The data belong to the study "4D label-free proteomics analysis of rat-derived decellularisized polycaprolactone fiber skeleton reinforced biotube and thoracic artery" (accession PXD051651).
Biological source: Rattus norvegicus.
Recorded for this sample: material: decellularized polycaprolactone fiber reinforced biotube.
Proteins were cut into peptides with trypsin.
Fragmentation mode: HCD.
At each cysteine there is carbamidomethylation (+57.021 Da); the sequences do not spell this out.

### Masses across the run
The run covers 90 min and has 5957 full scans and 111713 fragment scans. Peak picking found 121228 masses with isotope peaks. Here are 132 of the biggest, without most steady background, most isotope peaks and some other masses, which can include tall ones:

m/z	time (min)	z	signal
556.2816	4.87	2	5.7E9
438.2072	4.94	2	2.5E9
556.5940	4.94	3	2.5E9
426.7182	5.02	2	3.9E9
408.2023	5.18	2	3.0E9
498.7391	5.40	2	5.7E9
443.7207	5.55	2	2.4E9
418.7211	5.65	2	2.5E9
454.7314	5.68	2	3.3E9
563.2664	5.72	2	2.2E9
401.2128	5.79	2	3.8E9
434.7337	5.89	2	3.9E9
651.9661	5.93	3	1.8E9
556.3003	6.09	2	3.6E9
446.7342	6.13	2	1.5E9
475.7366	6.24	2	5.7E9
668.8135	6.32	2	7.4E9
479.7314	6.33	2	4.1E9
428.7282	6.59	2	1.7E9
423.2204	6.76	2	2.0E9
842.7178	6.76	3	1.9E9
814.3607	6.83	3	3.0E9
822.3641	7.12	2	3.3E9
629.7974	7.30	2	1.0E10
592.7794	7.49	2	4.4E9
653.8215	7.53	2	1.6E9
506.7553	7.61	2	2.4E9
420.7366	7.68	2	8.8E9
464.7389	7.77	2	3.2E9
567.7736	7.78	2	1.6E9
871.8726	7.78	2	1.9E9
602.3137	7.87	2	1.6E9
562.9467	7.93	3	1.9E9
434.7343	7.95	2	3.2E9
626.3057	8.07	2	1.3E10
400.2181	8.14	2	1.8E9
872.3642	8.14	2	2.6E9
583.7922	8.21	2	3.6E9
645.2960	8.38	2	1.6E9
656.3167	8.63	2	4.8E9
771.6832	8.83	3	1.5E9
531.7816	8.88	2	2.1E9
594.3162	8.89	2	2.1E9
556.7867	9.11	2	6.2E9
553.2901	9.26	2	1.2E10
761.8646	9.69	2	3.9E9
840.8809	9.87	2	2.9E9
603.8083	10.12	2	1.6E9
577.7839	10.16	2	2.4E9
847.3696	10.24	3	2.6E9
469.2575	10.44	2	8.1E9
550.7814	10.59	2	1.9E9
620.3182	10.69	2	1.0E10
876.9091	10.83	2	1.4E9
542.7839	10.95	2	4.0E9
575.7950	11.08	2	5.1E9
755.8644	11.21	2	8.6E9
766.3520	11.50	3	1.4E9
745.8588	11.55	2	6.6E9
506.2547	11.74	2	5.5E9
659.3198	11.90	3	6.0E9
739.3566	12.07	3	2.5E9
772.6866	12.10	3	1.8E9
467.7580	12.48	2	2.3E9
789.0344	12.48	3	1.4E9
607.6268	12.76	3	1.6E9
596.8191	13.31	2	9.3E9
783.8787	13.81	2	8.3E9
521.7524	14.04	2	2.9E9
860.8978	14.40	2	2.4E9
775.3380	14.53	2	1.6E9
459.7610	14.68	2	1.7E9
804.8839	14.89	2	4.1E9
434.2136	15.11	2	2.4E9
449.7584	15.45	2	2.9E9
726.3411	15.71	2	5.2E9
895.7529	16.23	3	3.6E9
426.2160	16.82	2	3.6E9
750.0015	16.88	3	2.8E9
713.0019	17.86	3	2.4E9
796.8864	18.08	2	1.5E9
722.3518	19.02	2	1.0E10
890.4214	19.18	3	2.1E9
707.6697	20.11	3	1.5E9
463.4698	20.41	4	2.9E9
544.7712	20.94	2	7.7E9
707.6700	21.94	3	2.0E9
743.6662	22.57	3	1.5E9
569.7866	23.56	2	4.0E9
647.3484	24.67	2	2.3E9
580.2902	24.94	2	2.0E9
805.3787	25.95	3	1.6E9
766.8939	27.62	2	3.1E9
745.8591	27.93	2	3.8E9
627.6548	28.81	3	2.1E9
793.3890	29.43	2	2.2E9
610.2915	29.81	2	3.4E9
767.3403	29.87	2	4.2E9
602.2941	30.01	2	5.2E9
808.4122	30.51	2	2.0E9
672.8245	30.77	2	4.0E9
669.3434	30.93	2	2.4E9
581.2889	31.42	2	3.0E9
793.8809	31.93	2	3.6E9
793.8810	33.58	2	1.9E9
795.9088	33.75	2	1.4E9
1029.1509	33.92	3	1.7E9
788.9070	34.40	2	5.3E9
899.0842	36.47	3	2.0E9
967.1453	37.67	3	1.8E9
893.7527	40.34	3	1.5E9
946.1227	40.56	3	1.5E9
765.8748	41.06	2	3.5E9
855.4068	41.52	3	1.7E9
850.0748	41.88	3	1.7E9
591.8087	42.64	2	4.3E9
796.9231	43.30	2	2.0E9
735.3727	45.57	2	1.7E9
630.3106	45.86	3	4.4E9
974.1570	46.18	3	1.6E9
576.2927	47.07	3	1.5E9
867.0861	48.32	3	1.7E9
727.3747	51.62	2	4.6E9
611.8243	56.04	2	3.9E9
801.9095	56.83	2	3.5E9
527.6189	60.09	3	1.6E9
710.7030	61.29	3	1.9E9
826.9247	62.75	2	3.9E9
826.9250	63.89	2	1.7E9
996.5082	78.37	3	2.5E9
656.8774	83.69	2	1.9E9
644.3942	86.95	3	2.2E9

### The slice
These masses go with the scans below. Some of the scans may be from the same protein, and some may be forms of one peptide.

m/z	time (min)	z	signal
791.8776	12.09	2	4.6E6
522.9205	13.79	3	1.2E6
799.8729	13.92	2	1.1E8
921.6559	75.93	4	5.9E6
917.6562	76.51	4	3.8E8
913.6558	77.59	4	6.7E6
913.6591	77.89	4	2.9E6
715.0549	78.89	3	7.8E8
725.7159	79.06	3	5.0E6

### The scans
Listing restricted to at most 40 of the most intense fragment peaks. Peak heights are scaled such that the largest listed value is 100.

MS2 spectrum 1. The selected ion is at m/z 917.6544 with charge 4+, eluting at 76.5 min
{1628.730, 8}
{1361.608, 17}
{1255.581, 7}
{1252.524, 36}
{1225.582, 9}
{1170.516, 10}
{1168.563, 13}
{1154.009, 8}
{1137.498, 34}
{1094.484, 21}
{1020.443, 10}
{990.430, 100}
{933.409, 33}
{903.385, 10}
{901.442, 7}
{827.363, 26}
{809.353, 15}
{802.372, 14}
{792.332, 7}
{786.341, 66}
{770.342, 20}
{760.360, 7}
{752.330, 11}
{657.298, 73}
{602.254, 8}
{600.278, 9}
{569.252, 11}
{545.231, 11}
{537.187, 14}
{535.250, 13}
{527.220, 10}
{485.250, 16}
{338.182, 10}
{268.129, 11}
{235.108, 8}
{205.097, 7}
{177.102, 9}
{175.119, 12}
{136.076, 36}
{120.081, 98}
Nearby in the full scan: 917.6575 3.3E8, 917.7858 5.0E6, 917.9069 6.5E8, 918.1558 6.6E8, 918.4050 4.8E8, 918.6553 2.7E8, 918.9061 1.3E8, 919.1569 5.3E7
Fragment matches: y_1+ +R (175.119), y_2+ +Y (338.182), y_3+ +F (485.250), y_4+ +D (600.278), y_5+ +G (657.298), y_6+ +E (786.341), y_7+ +F (933.409), y_8+ +G (990.430), y_9+ +F (1137.498), y_9++ (569.252), y_10+ +D (1252.524), y_19++ (1020.443), y_22++ +PP[Oxidation]G (1154.009), b_6+ (545.231), b_7+ +G (602.254), b_9+ +PA (770.342), b_10+ +G (827.363), b_13+ +PP[Oxidation]G (1094.484), b_16+ +PP[Oxidation]G (1361.608), b_19+ +PP[Oxidation]G (1628.730), b_6-H2O+ (527.220), b_9-H2O+ (752.330), b_10-H2O+ (809.353), internal-FG-CO (177.102), internal-FG (205.097), internal-GPP[Oxidation] (268.129), internal-PP[Oxidation]GPP[Oxidation]G (535.250), imm F (120.081), imm Y (136.076)
Top hit: GSQGSQGPAGPP[Oxidation]GPP[Oxidation]GPP[Oxidation]GPP[Oxidation]GVSGGGYDFGFEGDFYR
Estimated confidence: long shot
Source protein: a variant or close relative of Collagen alpha-2(I) chain (Col1a2, P02466), if the peptide is right

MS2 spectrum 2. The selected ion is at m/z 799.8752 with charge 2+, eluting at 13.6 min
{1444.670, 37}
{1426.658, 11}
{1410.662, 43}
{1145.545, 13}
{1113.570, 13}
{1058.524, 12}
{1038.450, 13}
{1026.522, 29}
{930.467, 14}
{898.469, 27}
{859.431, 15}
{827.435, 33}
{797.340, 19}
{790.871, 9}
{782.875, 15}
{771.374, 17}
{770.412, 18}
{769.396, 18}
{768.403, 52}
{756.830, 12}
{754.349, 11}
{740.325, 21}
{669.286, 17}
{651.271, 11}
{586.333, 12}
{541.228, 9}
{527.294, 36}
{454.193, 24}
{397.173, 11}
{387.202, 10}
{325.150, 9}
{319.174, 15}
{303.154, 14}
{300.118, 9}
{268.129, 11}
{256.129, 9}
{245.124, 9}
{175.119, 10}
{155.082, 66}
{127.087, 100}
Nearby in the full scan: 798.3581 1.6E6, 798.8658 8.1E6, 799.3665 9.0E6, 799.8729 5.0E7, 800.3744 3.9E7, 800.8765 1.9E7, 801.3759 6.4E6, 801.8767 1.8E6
Fragment matches: y_1+ +R (175.119), y_3+ +GS (319.174), y_9+ (859.431), y_10+ +A (930.467), y_12+ +GA (1058.524), y_13+ +S (1145.545), y_16+ +P[Oxidation]GE (1444.670), y_17++ +P (771.374), b_2+ +GP (155.082), b_3+ +P[Oxidation] (268.129), b_4+ +G (325.150), b_5+ +E (454.193), b_6+ +S (541.228), b_8+ +GA (669.286), b_9+ +A (740.325), b_10+ +G (797.340), y_2-NH3+ (245.124), y_5-H2O+ (527.294), y_16-H2O+ (1426.658), b_8-H2O+ (651.271), a_2+ (127.087), parent-H2O++ (790.871), internal-P[Oxidation]GE (300.118), internal-PP[Oxidation]GE (397.173)
Top hit: GPP[Oxidation]GESGAAGP[Oxidation]SGP[Oxidation]IGSR
Estimated confidence: likely
Source protein: a variant or close relative of Collagen alpha-2(I) chain (Col1a2, P02466), if the peptide is right

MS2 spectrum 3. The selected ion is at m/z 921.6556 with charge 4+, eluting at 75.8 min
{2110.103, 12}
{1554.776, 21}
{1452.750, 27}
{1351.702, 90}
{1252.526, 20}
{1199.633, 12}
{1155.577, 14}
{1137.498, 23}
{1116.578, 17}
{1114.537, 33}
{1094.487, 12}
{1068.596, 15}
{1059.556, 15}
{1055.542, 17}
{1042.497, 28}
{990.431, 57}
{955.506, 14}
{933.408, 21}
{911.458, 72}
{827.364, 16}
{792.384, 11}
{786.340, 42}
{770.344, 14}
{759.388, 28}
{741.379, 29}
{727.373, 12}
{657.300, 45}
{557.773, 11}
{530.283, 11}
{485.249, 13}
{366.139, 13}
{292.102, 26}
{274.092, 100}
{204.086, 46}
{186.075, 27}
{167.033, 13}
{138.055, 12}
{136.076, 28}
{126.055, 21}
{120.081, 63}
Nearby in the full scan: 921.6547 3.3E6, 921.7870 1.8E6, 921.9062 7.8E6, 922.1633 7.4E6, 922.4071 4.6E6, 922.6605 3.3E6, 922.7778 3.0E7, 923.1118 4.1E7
Fragment matches: y_3+ +FYR (485.249), y_5+ +GD (657.300), y_6+ +E (786.340), y_7+ +F (933.408), y_8+ +G (990.431), y_9+ +F (1137.498), y_10+ +D (1252.526), b_9+ (770.344), b_10+ +G (827.364), b_13+ +PP[Oxidation]G (1094.487), imm F (120.081), imm Y (136.076)
Top hit: GSQGSQGPAGPP[Oxidation]GP[Oxidation]P[Oxidation]GPP[Oxidation]GPP[Oxidation]GVSGGGYDFGFEGDFYR
Estimated confidence: long shot
Alternatives: GSQGSQGPAGPP[Oxidation]GPP[Oxidation]GP[Oxidation]P[Oxidation]GPP[Oxidation]GVSGGGYDFGFEGDFYR (long shot); GSQGSQGPAGPP[Oxidation]GPP[Oxidation]GPP[Oxidation]GP[Oxidation]P[Oxidation]GVSGGGYDFGFEGDFYR (long shot)
Localization is not certain.
Source protein: a variant or close relative of Collagen alpha-2(I) chain (Col1a2, P02466), if the peptide is right

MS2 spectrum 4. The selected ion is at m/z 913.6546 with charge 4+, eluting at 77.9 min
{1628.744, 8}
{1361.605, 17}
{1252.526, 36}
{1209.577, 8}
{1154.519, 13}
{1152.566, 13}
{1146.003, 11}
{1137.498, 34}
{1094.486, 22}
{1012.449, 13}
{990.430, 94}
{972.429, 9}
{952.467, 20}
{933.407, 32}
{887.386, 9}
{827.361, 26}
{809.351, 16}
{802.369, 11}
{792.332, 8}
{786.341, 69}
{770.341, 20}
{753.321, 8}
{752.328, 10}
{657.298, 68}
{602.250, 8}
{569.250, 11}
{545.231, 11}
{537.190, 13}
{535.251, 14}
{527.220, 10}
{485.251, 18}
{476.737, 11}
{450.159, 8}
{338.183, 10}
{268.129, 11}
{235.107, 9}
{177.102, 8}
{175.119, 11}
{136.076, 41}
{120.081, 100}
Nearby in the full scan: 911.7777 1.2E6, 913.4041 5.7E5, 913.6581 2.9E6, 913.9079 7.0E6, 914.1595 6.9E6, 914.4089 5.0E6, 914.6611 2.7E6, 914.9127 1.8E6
Fragment matches: y_1+ +R (175.119), y_2+ +Y (338.183), y_3+ +F (485.251), y_5+ +GD (657.298), y_6+ +E (786.341), y_7+ +F (933.407), y_8+ +G (990.430), y_9+ +F (1137.498), y_9++ (569.250), y_10+ +D (1252.526), y_19++ (1012.449), y_22++ +PP[Oxidation]G (1146.003), b_6+ (545.231), b_7+ +G (602.250), b_9+ +PA (770.341), b_10+ +G (827.361), b_13+ +PP[Oxidation]G (1094.486), b_16+ +PP[Oxidation]G (1361.605), b_6-H2O+ (527.220), b_9-H2O+ (752.328), b_9-NH3+ (753.321), b_10-H2O+ (809.351), internal-GPP[Oxidation] (268.129), internal-PP[Oxidation]GPP[Oxidation]G (535.251), imm F (120.081), imm Y (136.076)
Top hit: GSQGSQGPAGPP[Oxidation]GPP[Oxidation]GPP[Oxidation]GPPGVSGGGYDFGFEGDFYR
Estimated confidence: long shot
Source protein: a variant or close relative of Collagen alpha-2(I) chain (Col1a2, P02466), if the peptide is right

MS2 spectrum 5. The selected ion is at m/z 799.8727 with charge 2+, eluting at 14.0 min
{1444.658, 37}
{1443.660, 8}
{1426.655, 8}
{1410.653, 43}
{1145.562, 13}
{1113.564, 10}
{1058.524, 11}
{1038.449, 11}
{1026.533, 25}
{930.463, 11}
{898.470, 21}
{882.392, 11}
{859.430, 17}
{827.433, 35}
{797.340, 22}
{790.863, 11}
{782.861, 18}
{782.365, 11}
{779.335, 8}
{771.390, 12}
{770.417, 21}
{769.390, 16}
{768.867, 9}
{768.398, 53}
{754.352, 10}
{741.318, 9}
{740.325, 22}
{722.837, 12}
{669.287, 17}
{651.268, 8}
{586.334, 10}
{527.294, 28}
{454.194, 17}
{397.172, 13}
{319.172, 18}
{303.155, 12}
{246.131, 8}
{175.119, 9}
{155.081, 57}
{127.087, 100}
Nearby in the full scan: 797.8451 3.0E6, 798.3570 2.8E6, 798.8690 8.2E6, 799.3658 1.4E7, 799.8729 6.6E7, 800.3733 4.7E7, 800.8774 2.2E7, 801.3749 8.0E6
Fragment matches: y_1+ +R (175.119), y_3+ +GS (319.172), y_9+ (859.430), y_10+ +A (930.463), y_12+ +GA (1058.524), y_13+ +S (1145.562), y_16+ +P[Oxidation]GE (1444.658), y_16++ (722.837), b_2+ +GP (155.081), b_5+ +P[Oxidation]GE (454.194), b_8+ +SGA (669.287), b_9+ +A (740.325), b_10+ +G (797.340), y_5-H2O+ (527.294), y_16-H2O+ (1426.655), b_8-H2O+ (651.268), b_10-H2O+ (779.335), a_2+ (127.087), parent-H2O++ (790.863), internal-PP[Oxidation]GE (397.172)
Top hit: GPP[Oxidation]GESGAAGP[Oxidation]SGP[Oxidation]IGSR
Estimated confidence: toss-up
Source protein: a variant or close relative of Collagen alpha-2(I) chain (Col1a2, P02466), if the peptide is right

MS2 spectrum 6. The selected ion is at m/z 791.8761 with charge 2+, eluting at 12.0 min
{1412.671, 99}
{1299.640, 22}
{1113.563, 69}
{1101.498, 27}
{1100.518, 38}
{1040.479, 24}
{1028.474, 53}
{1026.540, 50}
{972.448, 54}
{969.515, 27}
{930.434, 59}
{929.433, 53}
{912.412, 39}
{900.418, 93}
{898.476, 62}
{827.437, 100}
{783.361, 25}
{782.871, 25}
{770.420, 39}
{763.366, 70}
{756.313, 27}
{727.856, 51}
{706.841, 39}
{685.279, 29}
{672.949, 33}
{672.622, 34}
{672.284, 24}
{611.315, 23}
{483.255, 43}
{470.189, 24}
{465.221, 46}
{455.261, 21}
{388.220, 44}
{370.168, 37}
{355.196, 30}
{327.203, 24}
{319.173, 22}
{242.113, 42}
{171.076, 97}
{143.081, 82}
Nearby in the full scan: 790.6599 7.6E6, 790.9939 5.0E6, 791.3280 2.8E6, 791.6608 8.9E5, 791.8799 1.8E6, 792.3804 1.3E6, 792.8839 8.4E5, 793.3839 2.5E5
Fragment matches: y_3+ +GSR (319.173), y_8+ (770.420), y_9+ +G (827.437), y_10+ +A (898.476), y_11+ +A (969.515), y_12+ +G (1026.540), y_13+ +S (1113.563), y_15+ +GE (1299.640), y_16+ +P[Oxidation] (1412.671), y_16++ (706.841), y_17++ +P[Oxidation] (763.366), b_2+ +GP[Oxidation] (171.076), b_5+ +P[Oxidation]GE (470.189), b_8+ +SGA (685.279), b_9+ +A (756.313), a_2+ (143.081), parent-H2O++ (782.871), parent-NH3++ (783.361), internal-GPS (242.113), internal-SGPI (355.196)
Top hit: GP[Oxidation]P[Oxidation]GESGAAGPSGPIGSR
Estimated confidence: very likely
Source protein: a variant or close relative of Collagen alpha-2(I) chain (Col1a2, P02466)

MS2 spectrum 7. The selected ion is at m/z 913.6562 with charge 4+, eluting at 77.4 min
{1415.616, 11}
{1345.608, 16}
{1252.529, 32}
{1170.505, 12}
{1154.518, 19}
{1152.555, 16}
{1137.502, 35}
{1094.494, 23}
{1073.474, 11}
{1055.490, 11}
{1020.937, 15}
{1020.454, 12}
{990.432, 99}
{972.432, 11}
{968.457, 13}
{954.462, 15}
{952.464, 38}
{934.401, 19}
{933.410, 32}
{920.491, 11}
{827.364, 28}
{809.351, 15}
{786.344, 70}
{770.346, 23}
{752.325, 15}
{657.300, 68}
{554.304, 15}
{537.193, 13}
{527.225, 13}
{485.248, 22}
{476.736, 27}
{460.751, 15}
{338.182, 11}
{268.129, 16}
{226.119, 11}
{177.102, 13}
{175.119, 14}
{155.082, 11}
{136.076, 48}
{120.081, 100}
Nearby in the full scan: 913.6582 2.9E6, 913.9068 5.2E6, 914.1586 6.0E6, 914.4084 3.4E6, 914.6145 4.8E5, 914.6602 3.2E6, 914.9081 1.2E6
Fragment matches: y_1+ +R (175.119), y_2+ +Y (338.182), y_3+ +F (485.248), y_5+ +GD (657.300), y_6+ +E (786.344), y_7+ +F (933.410), y_8+ +G (990.432), y_9+ +F (1137.502), y_10+ +D (1252.529), y_19++ (1020.454), b_9+ (770.346), b_10+ +G (827.364), b_13+ +PP[Oxidation]G (1094.494), b_16+ +PPG (1345.608), y_8-H2O+ (972.432), b_6-H2O+ (527.225), b_9-H2O+ (752.325), b_10-H2O+ (809.351), internal-GP (155.082), internal-GPA (226.119), internal-GPP[Oxidation] (268.129), imm F (120.081), imm Y (136.076)
Top hit: GSQGSQGPAGPP[Oxidation]GPPGPP[Oxidation]GPP[Oxidation]GVSGGGYDFGFEGDFYR
Estimated confidence: long shot
Alternatives: GSQGSQGPAGPP[Oxidation]GPP[Oxidation]GPPGPP[Oxidation]GVSGGGYDFGFEGDFYR (long shot)
Localization is not certain.
Source protein: a variant or close relative of Collagen alpha-2(I) chain (Col1a2, P02466), if the peptide is right

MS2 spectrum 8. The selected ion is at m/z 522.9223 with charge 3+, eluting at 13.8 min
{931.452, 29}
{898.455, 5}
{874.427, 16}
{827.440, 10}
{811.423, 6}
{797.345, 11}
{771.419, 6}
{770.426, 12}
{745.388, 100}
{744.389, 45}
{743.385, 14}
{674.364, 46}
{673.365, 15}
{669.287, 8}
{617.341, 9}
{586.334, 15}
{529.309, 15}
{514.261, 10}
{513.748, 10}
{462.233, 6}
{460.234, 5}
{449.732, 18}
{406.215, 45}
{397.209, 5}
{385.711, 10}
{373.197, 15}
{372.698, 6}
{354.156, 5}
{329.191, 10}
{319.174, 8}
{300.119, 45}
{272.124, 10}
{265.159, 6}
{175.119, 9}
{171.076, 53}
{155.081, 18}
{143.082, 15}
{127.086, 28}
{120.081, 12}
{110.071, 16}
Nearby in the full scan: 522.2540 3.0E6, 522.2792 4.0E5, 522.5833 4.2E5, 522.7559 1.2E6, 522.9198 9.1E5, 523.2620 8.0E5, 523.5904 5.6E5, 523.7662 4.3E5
Compared with scan 6, this peptide measures about 15.99 Da lighter. Recurring here: scan 6's y_3+, y_8+ and y_9+. Moved by the same mass: scan 6's b_2+ to 155.081, b_8+ to 669.287.
Fragment matches: y_1+ +R (175.119), y_3+ +GS (319.174), y_5+ +PI (529.309), y_5++ (265.159), y_6+ +G (586.334), y_7+ +S (673.365), y_8+ +P (770.426), y_8++ (385.711), y_9+ +G (827.440), y_10++ +A (449.732), b_2+ +GP (155.081), b_8+ (669.287), b_10+ +AG (797.345), a_2+ (127.086), internal-P[Oxidation]GE (300.119)
Top hit: GPP[Oxidation]GESGAAGPSGPIGSR
Estimated confidence: likely
Source protein: a variant or close relative of Collagen alpha-2(I) chain (Col1a2, P02466), if the peptide is right

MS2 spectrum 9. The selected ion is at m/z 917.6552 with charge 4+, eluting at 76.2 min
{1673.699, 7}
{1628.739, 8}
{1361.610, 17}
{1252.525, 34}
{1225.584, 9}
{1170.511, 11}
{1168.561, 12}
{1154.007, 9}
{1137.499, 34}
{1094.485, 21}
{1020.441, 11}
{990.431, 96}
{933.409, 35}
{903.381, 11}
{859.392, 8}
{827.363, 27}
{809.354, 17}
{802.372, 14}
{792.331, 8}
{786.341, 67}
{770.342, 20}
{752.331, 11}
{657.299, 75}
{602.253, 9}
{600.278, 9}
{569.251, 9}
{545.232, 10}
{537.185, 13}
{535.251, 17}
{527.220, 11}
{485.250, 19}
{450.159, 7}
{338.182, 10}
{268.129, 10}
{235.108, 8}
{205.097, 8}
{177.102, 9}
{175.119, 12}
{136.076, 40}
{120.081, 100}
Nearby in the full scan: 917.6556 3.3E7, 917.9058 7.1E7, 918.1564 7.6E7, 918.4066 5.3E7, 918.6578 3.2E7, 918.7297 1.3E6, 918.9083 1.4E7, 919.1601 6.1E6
Fragment matches: y_1+ +R (175.119), y_2+ +Y (338.182), y_3+ +F (485.250), y_4+ +D (600.278), y_5+ +G (657.299), y_6+ +E (786.341), y_7+ +F (933.409), y_8+ +G (990.431), y_9+ +F (1137.499), y_9++ (569.251), y_10+ +D (1252.525), y_15+ (1673.699), y_19++ (1020.441), y_22++ +PP[Oxidation]G (1154.007), b_6+ (545.232), b_7+ +G (602.253), b_9+ +PA (770.342), b_10+ +G (827.363), b_13+ +PP[Oxidation]G (1094.485), b_16+ +PP[Oxidation]G (1361.610), b_19+ +PP[Oxidation]G (1628.739), b_6-H2O+ (527.220), b_9-H2O+ (752.331), b_10-H2O+ (809.354), internal-FG-CO (177.102), internal-FG (205.097), internal-GPP[Oxidation] (268.129), internal-PP[Oxidation]GPP[Oxidation]G (535.251), imm F (120.081), imm Y (136.076)
Top hit: GSQGSQGPAGPP[Oxidation]GPP[Oxidation]GPP[Oxidation]GPP[Oxidation]GVSGGGYDFGFEGDFYR
Estimated confidence: long shot
Source protein: a variant or close relative of Collagen alpha-2(I) chain (Col1a2, P02466), if the peptide is right

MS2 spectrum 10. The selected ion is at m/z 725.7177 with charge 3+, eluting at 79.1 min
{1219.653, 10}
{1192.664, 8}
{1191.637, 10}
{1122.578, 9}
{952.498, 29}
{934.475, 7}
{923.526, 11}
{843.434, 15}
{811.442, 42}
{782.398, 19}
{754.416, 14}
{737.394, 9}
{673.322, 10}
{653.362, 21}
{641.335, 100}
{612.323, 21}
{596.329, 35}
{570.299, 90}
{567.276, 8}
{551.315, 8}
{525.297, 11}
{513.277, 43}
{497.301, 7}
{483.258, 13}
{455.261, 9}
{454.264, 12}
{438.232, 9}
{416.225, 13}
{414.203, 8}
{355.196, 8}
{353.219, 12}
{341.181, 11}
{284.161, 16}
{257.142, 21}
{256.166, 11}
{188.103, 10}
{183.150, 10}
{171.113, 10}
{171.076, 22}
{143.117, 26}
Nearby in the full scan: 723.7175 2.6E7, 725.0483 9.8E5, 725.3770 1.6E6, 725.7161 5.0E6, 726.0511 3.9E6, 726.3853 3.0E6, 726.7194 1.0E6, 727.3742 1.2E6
Fragment matches: -
Top hit: not identified

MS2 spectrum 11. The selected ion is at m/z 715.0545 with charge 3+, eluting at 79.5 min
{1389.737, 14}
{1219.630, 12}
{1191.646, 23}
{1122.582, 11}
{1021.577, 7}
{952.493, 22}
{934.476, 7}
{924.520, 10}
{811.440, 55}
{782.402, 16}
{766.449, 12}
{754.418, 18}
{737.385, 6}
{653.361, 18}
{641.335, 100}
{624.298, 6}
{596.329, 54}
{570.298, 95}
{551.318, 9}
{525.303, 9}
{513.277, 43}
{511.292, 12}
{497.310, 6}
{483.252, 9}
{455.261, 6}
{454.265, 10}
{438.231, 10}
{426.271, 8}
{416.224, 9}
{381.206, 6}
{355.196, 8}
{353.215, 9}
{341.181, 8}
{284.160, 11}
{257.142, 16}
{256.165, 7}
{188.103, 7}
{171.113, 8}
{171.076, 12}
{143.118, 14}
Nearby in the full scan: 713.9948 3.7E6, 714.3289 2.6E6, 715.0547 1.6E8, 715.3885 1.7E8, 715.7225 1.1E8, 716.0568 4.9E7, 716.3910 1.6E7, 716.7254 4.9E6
Fragment matches: y_4+ (416.224), y_5+ +P (513.277), y_5++ (257.142), y_6+ +G (570.298), y_7+ +A (641.335), y_8+ +I (754.418), y_9+ +G (811.440), y_10+ +L (924.520), y_11+ +P (1021.577), y_11++ (511.292), y_13+ +P[Oxidation]G (1191.646), y_13++ (596.329), b_2+ +GL (171.113), b_3+ +P[Oxidation] (284.160), b_4+ +G (341.181), b_5+ +I (454.265), b_6+ +A (525.303), b_8+ +GA (653.361), b_9+ +L (766.449), b_13+ (1122.582), b_14+ +P (1219.630), b_16+ +LG (1389.737), a_2+ (143.118), a_3+ (256.165), a_5+ (426.271), a_6+ (497.310), internal-P[Oxidation]G (171.076), internal-P[Oxidation]GIA (355.196), internal-P[Oxidation]GPLG (438.231), internal-P[Oxidation]GIAGA (483.252), internal-P[Oxidation]GPLGI (551.318)
Top hit: GLP[Oxidation]GIAGALGEP[Oxidation]GPLGIAGPP[Oxidation]GAR
Estimated confidence: likely
Source protein: a variant or close relative of Collagen alpha-2(I) chain (Col1a2, P02466), if the peptide is right

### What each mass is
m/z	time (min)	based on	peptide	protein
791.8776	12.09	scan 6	GP[Oxidation]P[Oxidation]GESGAAGPSGPIGSR	a variant or close relative of Col1a2
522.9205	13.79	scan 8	GPP[Oxidation]GESGAAGPSGPIGSR (uncertain)	a variant or close relative of Col1a2, if the peptide is right
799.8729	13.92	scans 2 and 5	GPP[Oxidation]GESGAAGP[Oxidation]SGP[Oxidation]IGSR (uncertain)	a variant or close relative of Col1a2, if the peptide is right
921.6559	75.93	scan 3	GSQGSQGPAGPP[Oxidation]GP[Oxidation]P[Oxidation]GPP[Oxidation]GPP[Oxidation]GVSGGGYDFGFEGDFYR (only a guess)	a variant or close relative of Col1a2, if the peptide is right
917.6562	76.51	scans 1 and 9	GSQGSQGPAGPP[Oxidation]GPP[Oxidation]GPP[Oxidation]GPP[Oxidation]GVSGGGYDFGFEGDFYR (only a guess)	a variant or close relative of Col1a2, if the peptide is right
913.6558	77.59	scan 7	GSQGSQGPAGPP[Oxidation]GPPGPP[Oxidation]GPP[Oxidation]GVSGGGYDFGFEGDFYR (only a guess)	a variant or close relative of Col1a2, if the peptide is right
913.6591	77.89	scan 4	GSQGSQGPAGPP[Oxidation]GPP[Oxidation]GPP[Oxidation]GPPGVSGGGYDFGFEGDFYR (only a guess)	a variant or close relative of Col1a2, if the peptide is right
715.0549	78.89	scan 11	GLP[Oxidation]GIAGALGEP[Oxidation]GPLGIAGPP[Oxidation]GAR (uncertain)	a variant or close relative of Col1a2, if the peptide is right
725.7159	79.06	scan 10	not assigned	-